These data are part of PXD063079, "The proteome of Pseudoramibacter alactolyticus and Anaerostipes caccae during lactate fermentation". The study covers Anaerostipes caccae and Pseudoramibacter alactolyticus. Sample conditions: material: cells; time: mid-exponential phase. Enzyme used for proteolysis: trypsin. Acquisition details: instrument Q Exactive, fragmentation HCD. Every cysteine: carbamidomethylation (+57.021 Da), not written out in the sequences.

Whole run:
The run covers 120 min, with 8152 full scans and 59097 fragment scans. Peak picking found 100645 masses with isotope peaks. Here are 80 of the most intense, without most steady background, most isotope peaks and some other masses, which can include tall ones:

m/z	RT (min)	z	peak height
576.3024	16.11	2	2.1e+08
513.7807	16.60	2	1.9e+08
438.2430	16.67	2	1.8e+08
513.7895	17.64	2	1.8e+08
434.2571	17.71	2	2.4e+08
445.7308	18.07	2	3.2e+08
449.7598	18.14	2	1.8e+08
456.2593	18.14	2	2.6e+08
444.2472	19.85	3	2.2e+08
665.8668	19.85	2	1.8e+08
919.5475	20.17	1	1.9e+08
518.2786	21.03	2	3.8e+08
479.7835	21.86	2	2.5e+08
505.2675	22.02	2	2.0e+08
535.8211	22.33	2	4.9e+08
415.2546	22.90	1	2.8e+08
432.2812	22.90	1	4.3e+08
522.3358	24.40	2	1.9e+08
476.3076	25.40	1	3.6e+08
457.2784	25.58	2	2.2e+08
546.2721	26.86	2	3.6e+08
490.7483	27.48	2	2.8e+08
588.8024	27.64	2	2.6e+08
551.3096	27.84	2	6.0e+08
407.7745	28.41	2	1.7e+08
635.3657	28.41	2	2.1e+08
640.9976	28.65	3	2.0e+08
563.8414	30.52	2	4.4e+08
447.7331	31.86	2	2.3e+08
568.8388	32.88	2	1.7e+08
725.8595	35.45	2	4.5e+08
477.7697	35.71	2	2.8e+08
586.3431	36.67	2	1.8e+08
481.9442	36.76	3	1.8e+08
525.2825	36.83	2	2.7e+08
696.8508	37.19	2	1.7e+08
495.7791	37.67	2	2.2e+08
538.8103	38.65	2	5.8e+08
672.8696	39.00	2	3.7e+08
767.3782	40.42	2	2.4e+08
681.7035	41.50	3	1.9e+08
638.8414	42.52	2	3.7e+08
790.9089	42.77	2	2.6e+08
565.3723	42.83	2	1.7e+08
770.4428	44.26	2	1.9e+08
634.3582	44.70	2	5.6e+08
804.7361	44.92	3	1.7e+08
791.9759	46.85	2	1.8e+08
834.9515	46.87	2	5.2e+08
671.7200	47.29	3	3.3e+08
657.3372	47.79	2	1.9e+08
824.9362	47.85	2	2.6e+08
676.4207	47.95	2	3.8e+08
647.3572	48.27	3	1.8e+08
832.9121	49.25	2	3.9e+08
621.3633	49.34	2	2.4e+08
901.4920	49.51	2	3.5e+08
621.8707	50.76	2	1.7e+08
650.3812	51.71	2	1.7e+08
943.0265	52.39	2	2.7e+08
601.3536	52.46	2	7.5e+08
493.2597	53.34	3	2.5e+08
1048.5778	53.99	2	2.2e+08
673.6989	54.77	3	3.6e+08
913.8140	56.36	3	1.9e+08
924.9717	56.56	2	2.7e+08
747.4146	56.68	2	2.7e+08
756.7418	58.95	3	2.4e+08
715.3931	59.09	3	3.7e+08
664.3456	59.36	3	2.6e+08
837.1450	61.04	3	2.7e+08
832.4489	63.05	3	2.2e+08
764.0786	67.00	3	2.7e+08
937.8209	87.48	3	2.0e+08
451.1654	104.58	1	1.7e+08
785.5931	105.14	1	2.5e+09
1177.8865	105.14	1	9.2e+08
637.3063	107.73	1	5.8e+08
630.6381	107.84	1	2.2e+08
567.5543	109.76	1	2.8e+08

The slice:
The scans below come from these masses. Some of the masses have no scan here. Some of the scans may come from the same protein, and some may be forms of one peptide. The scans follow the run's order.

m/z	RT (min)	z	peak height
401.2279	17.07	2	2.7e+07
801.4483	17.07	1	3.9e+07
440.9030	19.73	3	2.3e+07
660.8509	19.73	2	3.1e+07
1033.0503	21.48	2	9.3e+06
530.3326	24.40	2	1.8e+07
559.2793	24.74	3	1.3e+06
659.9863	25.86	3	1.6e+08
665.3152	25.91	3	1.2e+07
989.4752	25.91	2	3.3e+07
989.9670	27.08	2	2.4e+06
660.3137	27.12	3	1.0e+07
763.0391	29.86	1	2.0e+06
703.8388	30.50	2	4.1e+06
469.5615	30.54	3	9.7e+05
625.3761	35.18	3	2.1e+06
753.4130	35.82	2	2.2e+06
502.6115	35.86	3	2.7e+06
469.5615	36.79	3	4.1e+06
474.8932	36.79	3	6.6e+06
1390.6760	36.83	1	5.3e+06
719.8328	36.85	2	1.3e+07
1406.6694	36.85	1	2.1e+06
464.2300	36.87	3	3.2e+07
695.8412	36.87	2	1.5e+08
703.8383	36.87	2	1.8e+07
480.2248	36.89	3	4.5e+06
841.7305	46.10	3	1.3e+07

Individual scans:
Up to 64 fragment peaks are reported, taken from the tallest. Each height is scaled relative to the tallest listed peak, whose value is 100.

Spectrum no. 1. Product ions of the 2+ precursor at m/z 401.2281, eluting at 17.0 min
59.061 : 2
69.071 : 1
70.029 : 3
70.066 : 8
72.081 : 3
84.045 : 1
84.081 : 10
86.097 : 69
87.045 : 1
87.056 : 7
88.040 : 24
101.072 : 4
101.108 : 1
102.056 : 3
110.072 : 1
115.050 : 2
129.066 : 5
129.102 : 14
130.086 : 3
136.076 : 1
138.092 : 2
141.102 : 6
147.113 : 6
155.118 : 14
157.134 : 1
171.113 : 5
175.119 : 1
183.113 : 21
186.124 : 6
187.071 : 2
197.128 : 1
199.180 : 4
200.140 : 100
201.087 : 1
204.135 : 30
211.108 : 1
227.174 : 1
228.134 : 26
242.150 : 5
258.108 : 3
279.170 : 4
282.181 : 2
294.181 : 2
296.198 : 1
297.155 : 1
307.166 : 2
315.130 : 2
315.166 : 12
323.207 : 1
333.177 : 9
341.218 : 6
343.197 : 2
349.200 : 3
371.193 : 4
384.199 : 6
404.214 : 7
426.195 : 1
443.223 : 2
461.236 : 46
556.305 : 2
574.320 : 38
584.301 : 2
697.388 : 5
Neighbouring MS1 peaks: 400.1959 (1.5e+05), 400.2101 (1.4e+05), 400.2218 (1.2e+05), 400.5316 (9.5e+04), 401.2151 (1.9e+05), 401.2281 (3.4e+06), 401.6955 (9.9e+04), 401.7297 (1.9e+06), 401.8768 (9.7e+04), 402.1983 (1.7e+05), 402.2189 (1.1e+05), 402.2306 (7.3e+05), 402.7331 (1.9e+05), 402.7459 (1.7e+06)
Interpretation: NLIGAEGK 99%
Protein: Acyl-CoA dehydrogenase, C-terminal domain protein (ANACAC_01346, B0MCQ4, Anaerostipes caccae)
Labelled peaks: {"84.05": "imm(E-H2O)", "84.08": "imm(K-NH3)", "86.10": "imm(L/I)", "87.06": "a1", "101.07": "GA-CO internal", "101.11": "imm(K)", "102.06": "imm(E)", "129.07": "GA internal", "129.10": "y1-H2O", "130.09": "y1-NH3", "147.11": "y1", "171.11": "IG internal", "186.12": "y2-H2O", "187.07": "EG internal", "199.18": "LI-CO internal", "200.14": "a2", "201.09": "AE internal", "204.14": "y2", "211.11": "b2-NH3", "227.17": "LI internal", "228.13": "b2", "242.15": "IGA internal", "258.11": "GAE internal", "315.13": "GAEG internal", "315.17": "y3-H2O", "323.21": "b3-H2O", "333.18": "y3", "341.22": "b3", "371.19": "IGAE internal", "404.21": "y4", "443.22": "y5-H2O", "461.24": "y5", "556.31": "y6-H2O", "574.32": "y6"}

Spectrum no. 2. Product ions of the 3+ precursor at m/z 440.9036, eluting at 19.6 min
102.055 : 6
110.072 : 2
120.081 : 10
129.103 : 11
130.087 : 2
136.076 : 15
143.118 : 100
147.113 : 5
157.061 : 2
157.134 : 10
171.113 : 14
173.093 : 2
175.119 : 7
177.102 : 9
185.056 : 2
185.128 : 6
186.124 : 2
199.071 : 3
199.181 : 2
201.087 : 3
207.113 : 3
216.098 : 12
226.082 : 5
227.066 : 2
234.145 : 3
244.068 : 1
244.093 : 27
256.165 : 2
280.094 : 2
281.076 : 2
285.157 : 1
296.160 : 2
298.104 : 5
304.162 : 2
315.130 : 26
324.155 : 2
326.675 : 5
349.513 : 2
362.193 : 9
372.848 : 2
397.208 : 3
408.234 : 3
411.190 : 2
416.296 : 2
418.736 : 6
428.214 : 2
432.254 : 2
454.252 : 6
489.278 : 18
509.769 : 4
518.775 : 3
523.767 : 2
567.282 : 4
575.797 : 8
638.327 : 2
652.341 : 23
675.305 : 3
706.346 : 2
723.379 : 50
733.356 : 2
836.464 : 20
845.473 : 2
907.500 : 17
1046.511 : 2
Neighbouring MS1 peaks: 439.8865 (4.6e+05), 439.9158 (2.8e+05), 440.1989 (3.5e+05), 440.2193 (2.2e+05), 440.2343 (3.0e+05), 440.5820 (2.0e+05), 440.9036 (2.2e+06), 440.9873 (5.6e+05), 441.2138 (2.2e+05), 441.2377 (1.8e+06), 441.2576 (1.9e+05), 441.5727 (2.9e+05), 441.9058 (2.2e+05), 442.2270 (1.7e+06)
Interpretation: GINEAIAYGKER 99%
Protein: Acyl-CoA dehydrogenase, C-terminal domain protein (ANACAC_01346, B0MCQ4, Anaerostipes caccae)
Labelled peaks: {"102.06": "imm(E)", "136.08": "imm(Y)", "143.12": "a2", "157.13": "AI-CO internal", "171.11": "b2", "173.09": "EA-CO internal", "175.12": "y1", "185.13": "AI internal", "186.12": "GK internal", "201.09": "EA internal", "216.10": "NE-CO internal", "226.08": "NE-H2O internal", "244.09": "NE internal", "256.17": "AIA internal", "285.16": "b3", "304.16": "y2", "315.13": "NEA internal", "326.68": "y5^2", "362.19": "y6^2", "418.74": "y7^2", "428.21": "INEA internal", "432.25": "y3", "454.25": "y8^2", "489.28": "y4", "509.77": "y9-H2O^2", "518.78": "y9^2", "567.28": "y10-NH3^2", "575.80": "y10^2", "652.34": "y5", "706.35": "y6-NH3", "723.38": "y6", "836.46": "y7", "907.50": "y8"}

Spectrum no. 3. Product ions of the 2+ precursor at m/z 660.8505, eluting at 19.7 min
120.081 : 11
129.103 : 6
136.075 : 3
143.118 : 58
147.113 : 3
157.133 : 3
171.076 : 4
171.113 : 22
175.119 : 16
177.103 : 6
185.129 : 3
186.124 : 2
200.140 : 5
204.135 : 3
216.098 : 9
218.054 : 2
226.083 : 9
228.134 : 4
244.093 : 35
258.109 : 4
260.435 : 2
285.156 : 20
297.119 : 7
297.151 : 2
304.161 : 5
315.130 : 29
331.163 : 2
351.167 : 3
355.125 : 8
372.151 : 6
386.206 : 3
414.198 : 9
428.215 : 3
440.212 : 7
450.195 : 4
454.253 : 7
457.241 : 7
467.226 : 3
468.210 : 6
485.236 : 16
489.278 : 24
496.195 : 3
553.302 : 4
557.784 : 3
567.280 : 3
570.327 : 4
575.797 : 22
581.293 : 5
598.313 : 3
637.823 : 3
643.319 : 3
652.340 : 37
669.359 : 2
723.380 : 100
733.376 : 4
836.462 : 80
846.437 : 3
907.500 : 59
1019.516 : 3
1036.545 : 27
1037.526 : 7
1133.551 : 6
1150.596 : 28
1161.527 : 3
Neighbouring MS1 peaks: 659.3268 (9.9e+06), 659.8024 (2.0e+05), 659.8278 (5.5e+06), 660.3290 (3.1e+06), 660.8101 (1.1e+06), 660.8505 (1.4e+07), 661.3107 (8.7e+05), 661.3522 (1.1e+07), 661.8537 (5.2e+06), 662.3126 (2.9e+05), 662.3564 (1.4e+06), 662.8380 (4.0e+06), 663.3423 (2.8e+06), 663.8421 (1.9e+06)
Same neutral mass as scan 2, in a different charge state and at about the same time. Shared peaks include scan 2's y2, y4, y5, y6, y7, y8, y8^2 and y10^2.
Interpretation: GINEAIAYGKER 99%
Protein: Acyl-CoA dehydrogenase, C-terminal domain protein (ANACAC_01346, B0MCQ4, Anaerostipes caccae)
Labelled peaks: {"136.08": "imm(Y)", "143.12": "a2", "157.13": "AI-CO internal", "171.11": "b2", "175.12": "y1", "185.13": "AI internal", "186.12": "GK internal", "200.14": "IN-CO internal", "216.10": "NE-CO internal", "226.08": "NE-H2O internal", "228.13": "IN internal", "244.09": "NE internal", "285.16": "b3", "297.12": "NEA-H2O internal", "304.16": "y2", "315.13": "NEA internal", "386.21": "a4", "414.20": "b4", "428.22": "INEA internal", "454.25": "y8^2", "457.24": "a5", "467.23": "b5-H2O", "468.21": "b5-NH3", "485.24": "b5", "489.28": "y4", "567.28": "y10-NH3^2", "575.80": "y10^2", "581.29": "b6-NH3", "652.34": "y5", "669.36": "b7", "723.38": "y6", "836.46": "y7", "907.50": "y8", "1019.52": "y9-NH3", "1036.55": "y9", "1133.55": "y10-NH3", "1150.60": "y10"}

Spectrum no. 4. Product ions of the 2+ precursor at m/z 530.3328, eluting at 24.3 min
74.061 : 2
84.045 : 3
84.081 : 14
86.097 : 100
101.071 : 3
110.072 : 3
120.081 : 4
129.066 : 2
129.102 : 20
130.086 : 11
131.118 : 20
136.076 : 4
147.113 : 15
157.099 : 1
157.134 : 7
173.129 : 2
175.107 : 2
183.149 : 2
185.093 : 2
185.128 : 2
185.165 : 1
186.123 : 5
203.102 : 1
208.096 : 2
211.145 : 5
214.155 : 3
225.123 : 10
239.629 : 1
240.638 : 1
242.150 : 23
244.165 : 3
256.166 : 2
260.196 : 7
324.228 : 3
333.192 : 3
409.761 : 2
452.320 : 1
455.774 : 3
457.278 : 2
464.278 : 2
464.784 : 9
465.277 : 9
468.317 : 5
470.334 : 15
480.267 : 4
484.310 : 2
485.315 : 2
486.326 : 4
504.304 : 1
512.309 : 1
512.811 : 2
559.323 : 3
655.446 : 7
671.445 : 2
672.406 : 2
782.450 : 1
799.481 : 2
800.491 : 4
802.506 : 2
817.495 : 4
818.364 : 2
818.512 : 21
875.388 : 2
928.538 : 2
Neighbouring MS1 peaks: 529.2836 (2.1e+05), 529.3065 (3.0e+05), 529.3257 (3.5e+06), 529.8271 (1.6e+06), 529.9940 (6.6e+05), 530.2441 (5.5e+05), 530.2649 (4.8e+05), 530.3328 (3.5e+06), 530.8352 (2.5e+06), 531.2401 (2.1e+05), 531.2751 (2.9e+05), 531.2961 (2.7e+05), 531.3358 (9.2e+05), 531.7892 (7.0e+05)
Interpretation: IQFGKP(+15.99)IIK 65%
Protein: Acyl-CoA dehydrogenase, C-terminal domain protein (ANACAC_01346, B0MCQ4, Anaerostipes caccae), if the peptide is right
Labelled peaks: {"84.05": "imm(Q-NH3)", "84.08": "imm(K-NH3)", "86.10": "imm(L/I)", "101.07": "imm(Q)", "120.08": "imm(F)", "129.10": "y1-H2O", "130.09": "y1-NH3", "147.11": "y1", "186.12": "GK internal", "214.16": "a2", "225.12": "b2-NH3", "242.15": "b2", "260.20": "y2", "333.19": "FGK internal", "409.76": "y7^2", "457.28": "b8^2", "465.28": "y8-NH3^2", "468.32": "y4-H2O", "486.33": "y4", "671.45": "y6", "782.45": "b7-H2O", "818.51": "y7"}

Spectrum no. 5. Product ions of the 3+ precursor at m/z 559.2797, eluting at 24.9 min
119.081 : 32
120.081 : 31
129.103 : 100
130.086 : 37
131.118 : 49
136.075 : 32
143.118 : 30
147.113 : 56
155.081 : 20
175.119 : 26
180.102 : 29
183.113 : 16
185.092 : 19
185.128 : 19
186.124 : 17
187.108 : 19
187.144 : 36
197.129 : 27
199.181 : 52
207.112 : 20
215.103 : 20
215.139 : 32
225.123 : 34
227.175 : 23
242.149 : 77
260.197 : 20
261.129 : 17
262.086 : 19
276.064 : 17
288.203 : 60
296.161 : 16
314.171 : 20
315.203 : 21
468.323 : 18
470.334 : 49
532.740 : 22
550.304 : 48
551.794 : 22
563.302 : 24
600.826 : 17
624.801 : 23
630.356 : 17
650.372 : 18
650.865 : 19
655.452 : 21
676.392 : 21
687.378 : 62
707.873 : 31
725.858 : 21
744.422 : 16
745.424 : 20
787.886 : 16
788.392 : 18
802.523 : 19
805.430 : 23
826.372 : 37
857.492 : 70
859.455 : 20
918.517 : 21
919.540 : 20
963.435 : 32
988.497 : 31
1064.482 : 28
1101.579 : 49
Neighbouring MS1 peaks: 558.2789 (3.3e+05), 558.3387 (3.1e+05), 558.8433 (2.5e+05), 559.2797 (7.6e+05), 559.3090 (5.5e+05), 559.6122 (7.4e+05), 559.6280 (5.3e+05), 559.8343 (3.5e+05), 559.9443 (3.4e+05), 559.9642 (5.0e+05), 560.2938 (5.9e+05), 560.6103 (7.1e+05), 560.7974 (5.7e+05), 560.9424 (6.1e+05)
Interpretation: TCDVVLEDCRIPAK 99%
Protein: Acyl-CoA dehydrogenase, C-terminal domain protein (ANACAC_01346, B0MCQ4, Anaerostipes caccae)
Labelled peaks: {"129.10": "y1-H2O", "130.09": "y1-NH3", "147.11": "y1", "262.09": "b2", "315.20": "y3", "600.83": "y10^2", "707.87": "y12^2", "744.42": "y6", "787.89": "y13^2", "788.39": "y13^2 iso1", "859.46": "y7", "988.50": "y8", "1101.58": "y9"}

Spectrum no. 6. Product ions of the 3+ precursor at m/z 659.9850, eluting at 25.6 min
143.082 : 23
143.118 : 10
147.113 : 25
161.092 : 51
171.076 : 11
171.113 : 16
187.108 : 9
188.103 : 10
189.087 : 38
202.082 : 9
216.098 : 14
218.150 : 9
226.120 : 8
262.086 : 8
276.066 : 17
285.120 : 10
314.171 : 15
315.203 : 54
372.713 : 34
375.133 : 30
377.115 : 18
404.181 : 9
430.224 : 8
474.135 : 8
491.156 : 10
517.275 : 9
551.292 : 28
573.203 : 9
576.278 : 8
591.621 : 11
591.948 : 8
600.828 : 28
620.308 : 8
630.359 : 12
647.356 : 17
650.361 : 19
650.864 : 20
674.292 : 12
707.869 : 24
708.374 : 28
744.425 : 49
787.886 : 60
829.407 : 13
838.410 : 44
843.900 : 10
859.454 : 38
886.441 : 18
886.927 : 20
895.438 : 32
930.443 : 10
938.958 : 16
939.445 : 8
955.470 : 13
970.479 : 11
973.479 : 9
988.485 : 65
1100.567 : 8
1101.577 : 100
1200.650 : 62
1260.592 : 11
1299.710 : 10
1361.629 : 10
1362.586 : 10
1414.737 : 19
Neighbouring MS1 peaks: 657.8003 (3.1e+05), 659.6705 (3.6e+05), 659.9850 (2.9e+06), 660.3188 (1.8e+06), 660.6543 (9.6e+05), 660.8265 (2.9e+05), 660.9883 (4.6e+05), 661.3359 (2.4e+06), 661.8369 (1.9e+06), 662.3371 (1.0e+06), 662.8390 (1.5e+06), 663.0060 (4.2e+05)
Relative to scan 5, this peptide measures about 302.12 Da heavier. Shared peaks include scan 5's y3, y6, y7, y8, y9, y10^2, y12^2 and y13^2.
Interpretation: TSNTCDVVLEDCRIPAK 99%
Protein: Acyl-CoA dehydrogenase, C-terminal domain protein (ANACAC_01346, B0MCQ4, Anaerostipes caccae)
Labelled peaks: {"147.11": "y1", "161.09": "a2", "171.08": "b2-H2O", "188.10": "NT-CO internal", "189.09": "b2", "202.08": "SN internal", "216.10": "NT internal", "218.15": "y2", "262.09": "TC internal", "276.07": "CD internal", "285.12": "b3-H2O", "314.17": "DVV internal", "315.20": "y3", "372.71": "y6^2", "375.13": "CDV internal", "377.12": "TCD internal", "404.18": "b4", "430.22": "y7^2", "491.16": "NTCD internal", "551.29": "y9^2", "600.83": "y10^2", "650.36": "y11^2", "650.86": "y11^2 iso1", "707.87": "y12^2", "708.37": "y12^2 iso1", "744.43": "y6", "787.89": "y13^2", "829.41": "y14-H2O^2", "838.41": "y14^2", "859.45": "y7", "886.44": "y15-H2O^2", "886.93": "y15-NH3^2", "895.44": "y15^2", "930.44": "y16-NH3^2", "938.96": "y16^2", "970.48": "y8-H2O", "988.49": "y8", "1101.58": "y9", "1200.65": "y10", "1299.71": "y11", "1414.74": "y12"}

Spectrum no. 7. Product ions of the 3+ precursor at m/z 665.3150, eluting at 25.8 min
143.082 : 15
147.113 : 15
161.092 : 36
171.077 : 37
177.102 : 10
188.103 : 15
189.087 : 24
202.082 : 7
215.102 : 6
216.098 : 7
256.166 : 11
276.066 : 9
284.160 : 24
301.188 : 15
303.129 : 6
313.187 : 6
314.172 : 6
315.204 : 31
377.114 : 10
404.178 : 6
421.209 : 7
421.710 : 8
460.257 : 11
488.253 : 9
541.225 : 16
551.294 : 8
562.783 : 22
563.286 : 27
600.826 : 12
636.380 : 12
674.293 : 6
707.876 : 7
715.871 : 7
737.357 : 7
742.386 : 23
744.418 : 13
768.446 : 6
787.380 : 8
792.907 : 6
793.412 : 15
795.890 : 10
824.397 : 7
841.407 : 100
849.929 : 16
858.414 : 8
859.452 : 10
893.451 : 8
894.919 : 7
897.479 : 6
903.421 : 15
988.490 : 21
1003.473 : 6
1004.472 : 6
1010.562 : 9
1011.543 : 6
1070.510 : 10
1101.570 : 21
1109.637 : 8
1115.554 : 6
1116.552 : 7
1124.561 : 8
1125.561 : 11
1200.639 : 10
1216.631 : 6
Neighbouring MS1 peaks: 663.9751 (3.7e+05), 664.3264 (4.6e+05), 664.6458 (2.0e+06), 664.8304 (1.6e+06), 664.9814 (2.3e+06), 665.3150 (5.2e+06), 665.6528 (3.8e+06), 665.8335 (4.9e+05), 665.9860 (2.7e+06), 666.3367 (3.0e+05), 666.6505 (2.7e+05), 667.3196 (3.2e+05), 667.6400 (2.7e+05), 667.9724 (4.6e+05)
Interpretation: no reliable match

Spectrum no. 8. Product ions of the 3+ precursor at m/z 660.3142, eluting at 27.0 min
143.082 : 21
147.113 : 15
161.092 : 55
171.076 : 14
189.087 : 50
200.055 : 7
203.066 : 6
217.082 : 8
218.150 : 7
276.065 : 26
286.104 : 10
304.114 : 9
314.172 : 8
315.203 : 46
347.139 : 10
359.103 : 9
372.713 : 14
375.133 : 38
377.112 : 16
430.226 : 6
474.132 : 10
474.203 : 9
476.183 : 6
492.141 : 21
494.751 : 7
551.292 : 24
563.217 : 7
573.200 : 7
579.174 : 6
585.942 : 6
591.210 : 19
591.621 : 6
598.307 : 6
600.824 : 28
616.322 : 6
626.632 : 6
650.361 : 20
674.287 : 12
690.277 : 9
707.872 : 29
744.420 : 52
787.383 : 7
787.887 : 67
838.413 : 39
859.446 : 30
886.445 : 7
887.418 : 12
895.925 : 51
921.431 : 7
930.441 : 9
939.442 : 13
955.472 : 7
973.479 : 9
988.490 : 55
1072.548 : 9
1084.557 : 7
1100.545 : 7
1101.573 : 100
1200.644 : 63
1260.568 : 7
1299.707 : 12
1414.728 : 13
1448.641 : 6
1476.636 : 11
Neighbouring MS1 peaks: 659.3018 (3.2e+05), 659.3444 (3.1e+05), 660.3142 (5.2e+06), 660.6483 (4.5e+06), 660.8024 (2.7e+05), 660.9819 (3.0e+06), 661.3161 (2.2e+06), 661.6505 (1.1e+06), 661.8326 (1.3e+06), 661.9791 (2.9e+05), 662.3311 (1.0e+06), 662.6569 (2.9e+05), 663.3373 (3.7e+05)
Compared with scan 6, the neutral mass is about 0.99 Da heavier. Recurring here: that scan's y10, y10^2, y11, y11^2, y12, y12^2, y13^2 and y14^2. Moved by the same mass, divided by the ion's charge: that scan's y15^2 to 895.93, y16^2 to 939.44.
Interpretation: TSN(+0.98)TCDVVLEDCRIPAK 99%
Protein: Acyl-CoA dehydrogenase, C-terminal domain protein (ANACAC_01346, B0MCQ4, Anaerostipes caccae)
Labelled peaks: {"147.11": "y1", "161.09": "a2", "171.08": "b2-H2O", "189.09": "b2", "203.07": "SN(+0.98) internal", "217.08": "N(+0.98)T internal", "218.15": "y2", "276.07": "CD internal", "286.10": "b3-H2O", "304.11": "b3", "314.17": "DVV internal", "315.20": "y3", "359.10": "N(+0.98)TC-H2O internal", "372.71": "y6^2", "375.13": "CDV internal", "377.11": "N(+0.98)TC internal", "430.23": "y7^2", "474.20": "CDVV internal", "476.18": "TCDV internal", "492.14": "N(+0.98)TCD internal", "494.75": "y8^2", "551.29": "y9^2", "600.82": "y10^2", "626.63": "y16^3", "650.36": "y11^2", "707.87": "y12^2", "744.42": "y6", "787.89": "y13^2", "838.41": "y14^2", "859.45": "y7", "887.42": "y15-NH3^2", "895.93": "y15^2", "930.44": "y16-H2O^2", "939.44": "y16^2", "988.49": "y8", "1101.57": "y9", "1200.64": "y10", "1299.71": "y11", "1414.73": "y12"}

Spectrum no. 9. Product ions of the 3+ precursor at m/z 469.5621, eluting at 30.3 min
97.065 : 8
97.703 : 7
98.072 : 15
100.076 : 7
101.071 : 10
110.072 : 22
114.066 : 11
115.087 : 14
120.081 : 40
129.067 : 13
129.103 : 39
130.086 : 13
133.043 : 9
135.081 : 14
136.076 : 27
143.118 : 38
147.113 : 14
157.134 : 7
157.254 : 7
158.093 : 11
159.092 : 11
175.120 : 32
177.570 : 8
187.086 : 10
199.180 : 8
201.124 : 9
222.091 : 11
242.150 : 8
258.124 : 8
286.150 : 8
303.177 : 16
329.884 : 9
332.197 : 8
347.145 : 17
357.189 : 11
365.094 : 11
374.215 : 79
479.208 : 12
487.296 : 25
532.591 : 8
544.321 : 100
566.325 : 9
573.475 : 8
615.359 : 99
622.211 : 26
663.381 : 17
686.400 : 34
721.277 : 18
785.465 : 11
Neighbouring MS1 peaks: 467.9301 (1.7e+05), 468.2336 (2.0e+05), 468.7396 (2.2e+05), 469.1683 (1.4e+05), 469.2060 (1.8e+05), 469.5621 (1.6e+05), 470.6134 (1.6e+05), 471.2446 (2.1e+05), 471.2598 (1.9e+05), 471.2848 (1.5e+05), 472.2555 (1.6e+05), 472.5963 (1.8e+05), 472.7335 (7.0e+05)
Interpretation: AWM(+15.99)GCVAAGIAQR 99%
Protein: Acyl-CoA dehydrogenase, C-terminal domain protein (ANACAC_01346, B0MCQ4, Anaerostipes caccae)
Labelled peaks: {"101.07": "imm(Q)", "129.07": "AG internal", "133.04": "imm(C(cam))", "158.09": "y1-NH3", "159.09": "imm(W)", "175.12": "y1", "242.15": "VAA internal", "258.12": "b2", "286.15": "y2-NH3", "303.18": "y2", "357.19": "y3-NH3", "365.09": "M(+15.99)GC internal", "374.22": "y3", "487.30": "y4", "544.32": "y5", "615.36": "y6", "622.21": "b5", "686.40": "y7", "721.28": "b6", "785.47": "y8"}

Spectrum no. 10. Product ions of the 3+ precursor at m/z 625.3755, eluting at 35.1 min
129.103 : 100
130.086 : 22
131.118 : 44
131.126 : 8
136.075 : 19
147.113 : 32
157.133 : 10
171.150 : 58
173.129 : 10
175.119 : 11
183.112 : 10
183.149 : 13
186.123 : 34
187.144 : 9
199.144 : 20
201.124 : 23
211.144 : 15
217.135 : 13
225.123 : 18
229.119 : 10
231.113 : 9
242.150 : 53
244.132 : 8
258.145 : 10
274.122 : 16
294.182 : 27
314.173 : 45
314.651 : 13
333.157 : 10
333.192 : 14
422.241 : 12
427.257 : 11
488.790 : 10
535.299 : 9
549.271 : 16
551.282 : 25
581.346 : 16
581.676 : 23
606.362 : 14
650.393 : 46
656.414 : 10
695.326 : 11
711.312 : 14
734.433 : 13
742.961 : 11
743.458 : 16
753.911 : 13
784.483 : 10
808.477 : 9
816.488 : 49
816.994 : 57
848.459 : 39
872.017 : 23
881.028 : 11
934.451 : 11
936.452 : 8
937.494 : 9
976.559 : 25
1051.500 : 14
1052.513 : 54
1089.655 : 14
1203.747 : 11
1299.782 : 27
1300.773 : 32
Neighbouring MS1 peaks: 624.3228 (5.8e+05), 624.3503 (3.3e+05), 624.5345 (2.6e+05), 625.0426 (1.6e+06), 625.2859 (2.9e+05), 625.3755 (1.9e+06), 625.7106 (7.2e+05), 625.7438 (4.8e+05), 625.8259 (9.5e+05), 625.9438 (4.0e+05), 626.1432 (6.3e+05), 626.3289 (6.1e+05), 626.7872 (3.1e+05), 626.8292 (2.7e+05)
Interpretation: IQFGKPIIKNQALQFK at M+1 99%
Protein: Acyl-CoA dehydrogenase, C-terminal domain protein (ANACAC_01346, B0MCQ4, Anaerostipes caccae)
Labelled peaks: {"129.10": "y1-H2O", "130.09": "y1-NH3", "147.11": "y1", "225.12": "b2-NH3", "242.15": "b2", "294.18": "y2", "333.16": "QFG internal", "333.19": "FGK internal", "422.24": "y3", "488.79": "y8^2", "606.36": "y5", "650.39": "y11^2", "734.43": "y6", "742.96": "y13^2", "743.46": "y13^2 iso1", "784.48": "b7", "816.49": "y14^2", "816.99": "y14^2 iso1", "848.46": "y7", "976.56": "y8", "1089.66": "y9", "1299.78": "y11"}

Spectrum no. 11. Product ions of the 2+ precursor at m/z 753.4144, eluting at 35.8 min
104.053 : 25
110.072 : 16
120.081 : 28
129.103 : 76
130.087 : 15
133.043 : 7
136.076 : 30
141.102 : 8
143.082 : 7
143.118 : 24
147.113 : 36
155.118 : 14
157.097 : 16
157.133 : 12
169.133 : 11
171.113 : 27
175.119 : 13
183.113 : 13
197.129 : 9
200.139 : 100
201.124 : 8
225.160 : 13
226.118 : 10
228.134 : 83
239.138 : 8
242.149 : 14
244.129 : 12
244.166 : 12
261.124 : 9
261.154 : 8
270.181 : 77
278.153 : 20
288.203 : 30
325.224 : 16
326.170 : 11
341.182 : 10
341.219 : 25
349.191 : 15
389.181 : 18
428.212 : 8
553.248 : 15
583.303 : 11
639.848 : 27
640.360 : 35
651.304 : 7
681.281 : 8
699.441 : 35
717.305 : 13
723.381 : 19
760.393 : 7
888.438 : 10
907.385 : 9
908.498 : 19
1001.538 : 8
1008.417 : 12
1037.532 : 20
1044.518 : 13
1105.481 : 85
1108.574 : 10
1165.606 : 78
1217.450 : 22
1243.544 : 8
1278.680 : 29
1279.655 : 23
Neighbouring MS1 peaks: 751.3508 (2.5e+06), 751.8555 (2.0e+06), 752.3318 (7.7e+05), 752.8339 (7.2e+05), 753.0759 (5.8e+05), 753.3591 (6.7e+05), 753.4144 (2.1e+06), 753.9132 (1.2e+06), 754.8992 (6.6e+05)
Relative to scan 1, the neutral mass is about 704.37 Da heavier. The peaks in common include scan 1's b2, b3 and y1. Moved by the same mass: scan 1's y2 to 908.50 (y9 here), y3 to 1037.53 (y10 here), y4 to 1108.57 (y11 here), y5 to 1165.61 (y12 here), y6 to 1278.68 (y13 here).
Interpretation: NLIGAEGKGFGIAMK 99%
Protein: Acyl-CoA dehydrogenase, C-terminal domain protein (ANACAC_01346, B0MCQ4, Anaerostipes caccae)
Labelled peaks: {"104.05": "imm(M)", "120.08": "imm(F)", "129.10": "y1-H2O", "130.09": "y1-NH3", "143.12": "IG-CO internal", "147.11": "y1", "171.11": "IG internal", "200.14": "a2", "228.13": "b2", "242.15": "IGA internal", "261.12": "y2-NH3", "278.15": "y2", "341.22": "b3", "349.19": "y3", "583.30": "y12^2", "639.85": "y13^2", "723.38": "y7", "908.50": "y9", "1037.53": "y10", "1108.57": "y11", "1165.61": "y12", "1278.68": "y13"}

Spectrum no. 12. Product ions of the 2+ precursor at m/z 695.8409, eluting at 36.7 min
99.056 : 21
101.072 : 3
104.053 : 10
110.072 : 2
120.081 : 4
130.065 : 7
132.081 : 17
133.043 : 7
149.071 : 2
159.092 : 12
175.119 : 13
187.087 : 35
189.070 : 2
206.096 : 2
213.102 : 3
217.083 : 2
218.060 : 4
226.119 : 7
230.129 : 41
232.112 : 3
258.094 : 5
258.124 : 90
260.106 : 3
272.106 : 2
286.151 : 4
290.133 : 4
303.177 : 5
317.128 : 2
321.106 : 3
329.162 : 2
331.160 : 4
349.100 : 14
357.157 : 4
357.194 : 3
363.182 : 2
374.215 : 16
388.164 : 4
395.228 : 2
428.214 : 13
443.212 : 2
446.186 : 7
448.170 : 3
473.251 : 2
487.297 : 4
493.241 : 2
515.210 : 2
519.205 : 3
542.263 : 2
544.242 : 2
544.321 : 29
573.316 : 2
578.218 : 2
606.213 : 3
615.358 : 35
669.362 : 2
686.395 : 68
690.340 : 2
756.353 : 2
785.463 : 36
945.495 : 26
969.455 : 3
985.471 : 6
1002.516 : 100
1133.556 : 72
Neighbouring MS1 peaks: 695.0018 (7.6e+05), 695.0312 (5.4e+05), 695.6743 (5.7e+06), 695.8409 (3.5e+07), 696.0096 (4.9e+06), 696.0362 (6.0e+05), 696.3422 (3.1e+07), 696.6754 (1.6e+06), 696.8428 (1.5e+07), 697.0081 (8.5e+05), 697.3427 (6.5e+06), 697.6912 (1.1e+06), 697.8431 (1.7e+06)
Relative to scan 9, the neutral mass is about 16.00 Da lighter. The peaks in common include scan 9's y1, y2, y3, y4, y5, y6, y7 and y8. Shifted by that mass: that scan's b5 to 606.21.
Interpretation: AWMGCVAAGIAQR 99%
Protein: Acyl-CoA dehydrogenase, C-terminal domain protein (ANACAC_01346, B0MCQ4, Anaerostipes caccae)
Labelled peaks: {"101.07": "imm(Q)", "104.05": "imm(M)", "133.04": "imm(C(cam))", "159.09": "imm(W)", "175.12": "y1", "189.07": "MG internal", "218.06": "GC internal", "230.13": "a2", "232.11": "CV-CO internal", "258.12": "b2", "260.11": "CV internal", "286.15": "y2-NH3", "303.18": "y2", "317.13": "GCV internal", "349.10": "MGC internal", "374.22": "y3", "388.16": "GCVA internal", "446.19": "b4", "448.17": "MGCV internal", "473.25": "y9^2", "487.30": "y4", "544.32": "y5", "578.22": "a5", "606.21": "b5", "615.36": "y6", "669.36": "y7-NH3", "686.40": "y7", "785.46": "y8", "945.50": "y9", "1002.52": "y10", "1133.56": "y11"}

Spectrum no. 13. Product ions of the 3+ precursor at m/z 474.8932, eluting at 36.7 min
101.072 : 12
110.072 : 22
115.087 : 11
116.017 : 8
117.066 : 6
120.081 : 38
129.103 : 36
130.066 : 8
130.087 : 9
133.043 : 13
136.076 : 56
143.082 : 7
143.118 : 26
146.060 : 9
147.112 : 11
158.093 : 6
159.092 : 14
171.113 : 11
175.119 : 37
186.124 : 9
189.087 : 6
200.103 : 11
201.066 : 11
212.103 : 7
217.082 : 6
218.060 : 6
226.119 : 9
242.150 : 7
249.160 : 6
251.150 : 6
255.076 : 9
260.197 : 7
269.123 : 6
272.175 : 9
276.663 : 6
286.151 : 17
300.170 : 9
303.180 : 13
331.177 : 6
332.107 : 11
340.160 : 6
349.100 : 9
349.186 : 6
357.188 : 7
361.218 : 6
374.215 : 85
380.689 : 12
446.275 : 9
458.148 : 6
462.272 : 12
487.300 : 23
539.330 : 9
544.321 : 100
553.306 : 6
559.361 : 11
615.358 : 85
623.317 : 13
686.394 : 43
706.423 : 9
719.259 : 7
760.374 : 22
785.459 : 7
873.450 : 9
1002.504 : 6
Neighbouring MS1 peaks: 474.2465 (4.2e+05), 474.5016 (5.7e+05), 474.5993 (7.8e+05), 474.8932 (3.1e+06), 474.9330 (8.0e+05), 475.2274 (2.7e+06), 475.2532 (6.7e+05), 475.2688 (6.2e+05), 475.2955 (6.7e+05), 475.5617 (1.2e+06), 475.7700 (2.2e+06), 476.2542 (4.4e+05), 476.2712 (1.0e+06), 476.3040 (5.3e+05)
Compared with scan 12, the neutral mass is about 31.99 Da heavier. Recurring here: scan 12's y1, y2, y3, y4, y5, y6, y7 and y8.
Interpretation: AW(+31.99)MGCVAAGIAQR 55%; else AWM(+31.99)GCVAAGIAQR 30%
Protein: Acyl-CoA dehydrogenase, C-terminal domain protein (ANACAC_01346, B0MCQ4, Anaerostipes caccae)
Labelled peaks (first sequence): {"101.07": "imm(Q)", "115.09": "AA-CO internal", "133.04": "imm(C(cam))", "143.08": "AA internal", "143.12": "VA-CO internal", "158.09": "y1-NH3", "159.09": "imm(W)", "171.11": "VA internal", "175.12": "y1", "200.10": "AQ internal", "218.06": "GC internal", "242.15": "VAA internal", "286.15": "y2-NH3", "303.18": "y2", "349.10": "MGC internal", "357.19": "y3-NH3", "374.22": "y3", "487.30": "y4", "544.32": "y5", "615.36": "y6", "686.39": "y7", "719.26": "b6-H2O", "785.46": "y8"}

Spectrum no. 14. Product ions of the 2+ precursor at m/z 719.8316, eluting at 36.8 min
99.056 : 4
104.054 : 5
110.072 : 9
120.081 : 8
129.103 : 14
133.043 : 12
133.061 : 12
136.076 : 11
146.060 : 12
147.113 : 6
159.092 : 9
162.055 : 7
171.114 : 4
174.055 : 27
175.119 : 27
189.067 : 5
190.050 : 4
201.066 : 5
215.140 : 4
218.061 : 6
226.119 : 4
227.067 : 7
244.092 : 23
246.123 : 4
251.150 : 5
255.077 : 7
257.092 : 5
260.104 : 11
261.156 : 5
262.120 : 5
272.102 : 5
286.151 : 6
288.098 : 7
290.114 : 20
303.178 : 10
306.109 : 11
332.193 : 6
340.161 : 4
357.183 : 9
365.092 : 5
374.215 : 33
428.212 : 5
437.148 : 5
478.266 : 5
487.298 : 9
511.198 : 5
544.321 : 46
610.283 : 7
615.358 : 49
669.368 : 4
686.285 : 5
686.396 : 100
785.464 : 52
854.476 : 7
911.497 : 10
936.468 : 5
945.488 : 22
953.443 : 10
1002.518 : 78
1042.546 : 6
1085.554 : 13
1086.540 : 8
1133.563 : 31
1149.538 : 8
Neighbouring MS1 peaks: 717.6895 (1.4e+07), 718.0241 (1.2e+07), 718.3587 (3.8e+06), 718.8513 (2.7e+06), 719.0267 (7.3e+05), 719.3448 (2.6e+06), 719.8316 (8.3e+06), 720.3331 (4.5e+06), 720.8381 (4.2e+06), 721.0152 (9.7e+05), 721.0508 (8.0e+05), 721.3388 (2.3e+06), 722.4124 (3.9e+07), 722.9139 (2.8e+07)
Relative to scan 9, the neutral mass is about 31.98 Da heavier. The peaks in common include scan 9's y1, y2, y3, y4, y5, y6, y7 and y8. Shifted by that mass: scan 9's b2 to 290.11.
Interpretation: AW(+31.99)M(+15.99)GCVAAGIAQR 90%
Protein: Acyl-CoA dehydrogenase, C-terminal domain protein (ANACAC_01346, B0MCQ4, Anaerostipes caccae)
Labelled peaks: {"104.05": "imm(M)", "133.04": "imm(C(cam))", "159.09": "imm(W)", "171.11": "VA internal", "175.12": "y1", "218.06": "GC internal", "260.10": "CV internal", "262.12": "a2", "272.10": "b2-H2O", "286.15": "y2-NH3", "290.11": "b2", "303.18": "y2", "365.09": "M(+15.99)GC internal", "374.22": "y3", "437.15": "b3", "487.30": "y4", "544.32": "y5", "615.36": "y6", "669.37": "y7-NH3", "686.40": "y7", "785.46": "y8", "945.49": "y9", "1002.52": "y10", "1085.55": "y11-CH4SO"}

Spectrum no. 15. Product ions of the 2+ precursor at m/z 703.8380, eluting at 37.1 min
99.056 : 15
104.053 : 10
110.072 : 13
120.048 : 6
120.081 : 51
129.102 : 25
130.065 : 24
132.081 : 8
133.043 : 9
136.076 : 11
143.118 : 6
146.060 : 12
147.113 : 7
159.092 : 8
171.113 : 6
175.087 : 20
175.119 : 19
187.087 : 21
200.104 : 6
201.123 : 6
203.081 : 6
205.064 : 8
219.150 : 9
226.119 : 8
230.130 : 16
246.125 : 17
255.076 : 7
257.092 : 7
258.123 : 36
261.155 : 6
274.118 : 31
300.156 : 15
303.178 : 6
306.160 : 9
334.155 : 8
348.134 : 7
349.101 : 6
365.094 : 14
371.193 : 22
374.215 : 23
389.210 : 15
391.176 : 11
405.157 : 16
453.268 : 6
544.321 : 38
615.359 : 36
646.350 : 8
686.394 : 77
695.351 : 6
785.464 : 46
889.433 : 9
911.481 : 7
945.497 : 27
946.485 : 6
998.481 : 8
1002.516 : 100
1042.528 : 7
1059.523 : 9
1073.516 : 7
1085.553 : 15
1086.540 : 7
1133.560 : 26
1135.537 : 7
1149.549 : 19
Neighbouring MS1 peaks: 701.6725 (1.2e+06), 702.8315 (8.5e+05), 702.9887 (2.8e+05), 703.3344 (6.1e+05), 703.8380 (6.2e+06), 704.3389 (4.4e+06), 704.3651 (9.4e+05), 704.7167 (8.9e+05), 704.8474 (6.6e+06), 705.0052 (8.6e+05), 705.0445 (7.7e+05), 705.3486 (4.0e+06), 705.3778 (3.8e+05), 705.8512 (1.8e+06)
Same neutral mass as scan 9, in a different charge state, but 7 min later. Shared peaks include scan 9's b2, y1, y2, y3, y5, y6, y7 and y8.
Interpretation: AWM(+15.99)GCVAAGIAQR 99%
Protein: Acyl-CoA dehydrogenase, C-terminal domain protein (ANACAC_01346, B0MCQ4, Anaerostipes caccae)
Labelled peaks: {"104.05": "imm(M)", "133.04": "imm(C(cam))", "143.12": "VA-CO internal", "159.09": "imm(W)", "171.11": "VA internal", "175.12": "y1", "200.10": "AQ internal", "205.06": "M(+15.99)G internal", "230.13": "a2", "258.12": "b2", "303.18": "y2", "365.09": "M(+15.99)GC internal", "374.22": "y3", "405.16": "b3", "544.32": "y5", "615.36": "y6", "686.39": "y7", "785.46": "y8", "945.50": "y9", "1002.52": "y10", "1085.55": "y11-CH4SO", "1149.55": "y11"}

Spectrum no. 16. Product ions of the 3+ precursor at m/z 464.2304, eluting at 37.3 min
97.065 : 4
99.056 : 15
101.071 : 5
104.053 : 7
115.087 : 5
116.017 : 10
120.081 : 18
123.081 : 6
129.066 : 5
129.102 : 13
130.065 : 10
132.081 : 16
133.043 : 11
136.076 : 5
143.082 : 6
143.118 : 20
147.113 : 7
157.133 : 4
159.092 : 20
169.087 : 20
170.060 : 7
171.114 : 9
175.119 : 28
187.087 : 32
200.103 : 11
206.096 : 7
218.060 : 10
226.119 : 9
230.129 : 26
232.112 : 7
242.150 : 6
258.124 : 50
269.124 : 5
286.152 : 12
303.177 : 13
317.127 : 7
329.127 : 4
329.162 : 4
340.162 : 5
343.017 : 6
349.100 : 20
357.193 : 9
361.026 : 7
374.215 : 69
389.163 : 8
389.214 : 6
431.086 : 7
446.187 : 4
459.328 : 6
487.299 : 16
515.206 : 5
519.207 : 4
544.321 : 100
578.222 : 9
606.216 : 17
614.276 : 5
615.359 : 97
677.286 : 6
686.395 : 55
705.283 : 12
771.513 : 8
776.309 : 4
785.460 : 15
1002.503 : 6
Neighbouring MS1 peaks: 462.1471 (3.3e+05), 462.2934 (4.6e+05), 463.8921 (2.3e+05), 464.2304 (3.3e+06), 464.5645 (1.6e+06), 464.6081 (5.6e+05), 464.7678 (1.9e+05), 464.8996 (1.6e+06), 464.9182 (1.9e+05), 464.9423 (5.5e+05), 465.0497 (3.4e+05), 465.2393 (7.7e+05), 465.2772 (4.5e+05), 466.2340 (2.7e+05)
Same neutral mass as scan 12, in a different charge state. Shared peaks include scan 12's y2, y3, y4, y5, y6, y7, y8 and y10.
Interpretation: AWMGCVAAGIAQR 99%
Protein: Acyl-CoA dehydrogenase, C-terminal domain protein (ANACAC_01346, B0MCQ4, Anaerostipes caccae)
Labelled peaks: {"101.07": "imm(Q)", "104.05": "imm(M)", "115.09": "AA-CO internal", "129.07": "AG internal", "133.04": "imm(C(cam))", "143.08": "AA internal", "143.12": "VA-CO internal", "159.09": "imm(W)", "171.11": "VA internal", "175.12": "y1", "200.10": "AQ internal", "218.06": "GC internal", "230.13": "a2", "242.15": "VAA internal", "258.12": "b2", "286.15": "y2-NH3", "303.18": "y2", "317.13": "GCV internal", "349.10": "MGC internal", "357.19": "y3-NH3", "374.22": "y3", "389.16": "b3", "446.19": "b4", "487.30": "y4", "544.32": "y5", "578.22": "a5", "606.22": "b5", "615.36": "y6", "677.29": "a6", "686.40": "y7", "705.28": "b6", "785.46": "y8", "1002.50": "y10"}

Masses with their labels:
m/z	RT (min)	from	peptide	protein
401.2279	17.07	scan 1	NLIGAEGK	Acyl-CoA dehydrogenase, C-terminal domain protein (B0MCQ4)
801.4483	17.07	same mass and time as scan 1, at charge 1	NLIGAEGK	Acyl-CoA dehydrogenase, C-terminal domain protein (B0MCQ4)
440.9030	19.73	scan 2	GINEAIAYGKER	Acyl-CoA dehydrogenase, C-terminal domain protein (B0MCQ4)
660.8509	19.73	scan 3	GINEAIAYGKER	Acyl-CoA dehydrogenase, C-terminal domain protein (B0MCQ4)
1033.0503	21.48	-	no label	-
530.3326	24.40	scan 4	IQFGKP(+15.99)IIK (uncertain)	Acyl-CoA dehydrogenase, C-terminal domain protein (B0MCQ4), if the peptide is right
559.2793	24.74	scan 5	TCDVVLEDCRIPAK	Acyl-CoA dehydrogenase, C-terminal domain protein (B0MCQ4)
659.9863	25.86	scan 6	TSNTCDVVLEDCRIPAK	Acyl-CoA dehydrogenase, C-terminal domain protein (B0MCQ4)
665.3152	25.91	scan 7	no label	-
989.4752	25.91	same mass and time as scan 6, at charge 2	TSNTCDVVLEDCRIPAK	Acyl-CoA dehydrogenase, C-terminal domain protein (B0MCQ4)
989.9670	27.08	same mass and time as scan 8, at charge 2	TSN(+0.98)TCDVVLEDCRIPAK	Acyl-CoA dehydrogenase, C-terminal domain protein (B0MCQ4)
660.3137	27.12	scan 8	TSN(+0.98)TCDVVLEDCRIPAK	Acyl-CoA dehydrogenase, C-terminal domain protein (B0MCQ4)
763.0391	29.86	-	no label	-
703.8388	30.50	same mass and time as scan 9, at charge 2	AWM(+15.99)GCVAAGIAQR	Acyl-CoA dehydrogenase, C-terminal domain protein (B0MCQ4)
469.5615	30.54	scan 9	AWM(+15.99)GCVAAGIAQR	Acyl-CoA dehydrogenase, C-terminal domain protein (B0MCQ4)
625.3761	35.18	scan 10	IQFGKPIIKNQALQFK at M+1	Acyl-CoA dehydrogenase, C-terminal domain protein (B0MCQ4)
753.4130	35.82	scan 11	NLIGAEGKGFGIAMK	Acyl-CoA dehydrogenase, C-terminal domain protein (B0MCQ4)
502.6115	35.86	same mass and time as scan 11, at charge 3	NLIGAEGKGFGIAMK	Acyl-CoA dehydrogenase, C-terminal domain protein (B0MCQ4)
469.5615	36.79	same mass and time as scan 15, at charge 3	AWM(+15.99)GCVAAGIAQR	Acyl-CoA dehydrogenase, C-terminal domain protein (B0MCQ4)
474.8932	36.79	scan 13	AW(+31.99)MGCVAAGIAQR (site uncertain)	Acyl-CoA dehydrogenase, C-terminal domain protein (B0MCQ4)
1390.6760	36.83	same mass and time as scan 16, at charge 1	AWMGCVAAGIAQR	Acyl-CoA dehydrogenase, C-terminal domain protein (B0MCQ4)
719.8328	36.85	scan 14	AW(+31.99)M(+15.99)GCVAAGIAQR	Acyl-CoA dehydrogenase, C-terminal domain protein (B0MCQ4)
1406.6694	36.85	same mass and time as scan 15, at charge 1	AWM(+15.99)GCVAAGIAQR	Acyl-CoA dehydrogenase, C-terminal domain protein (B0MCQ4)
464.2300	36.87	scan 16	AWMGCVAAGIAQR	Acyl-CoA dehydrogenase, C-terminal domain protein (B0MCQ4)
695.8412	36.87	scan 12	AWMGCVAAGIAQR	Acyl-CoA dehydrogenase, C-terminal domain protein (B0MCQ4)
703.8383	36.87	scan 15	AWM(+15.99)GCVAAGIAQR	Acyl-CoA dehydrogenase, C-terminal domain protein (B0MCQ4)
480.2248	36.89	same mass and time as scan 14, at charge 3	AW(+31.99)M(+15.99)GCVAAGIAQR	Acyl-CoA dehydrogenase, C-terminal domain protein (B0MCQ4)
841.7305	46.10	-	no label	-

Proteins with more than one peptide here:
- Scans 1, 2, 3, 5, 6, 8, 9, 10, 11, 12, 13, 14, 15 and 16: 7 peptides of Acyl-CoA dehydrogenase, C-terminal domain protein (ANACAC_01346, B0MCQ4, Anaerostipes caccae). These scans cover residues 204-235 and 242-282 of its 378 residues. Scan 4 may belong here too.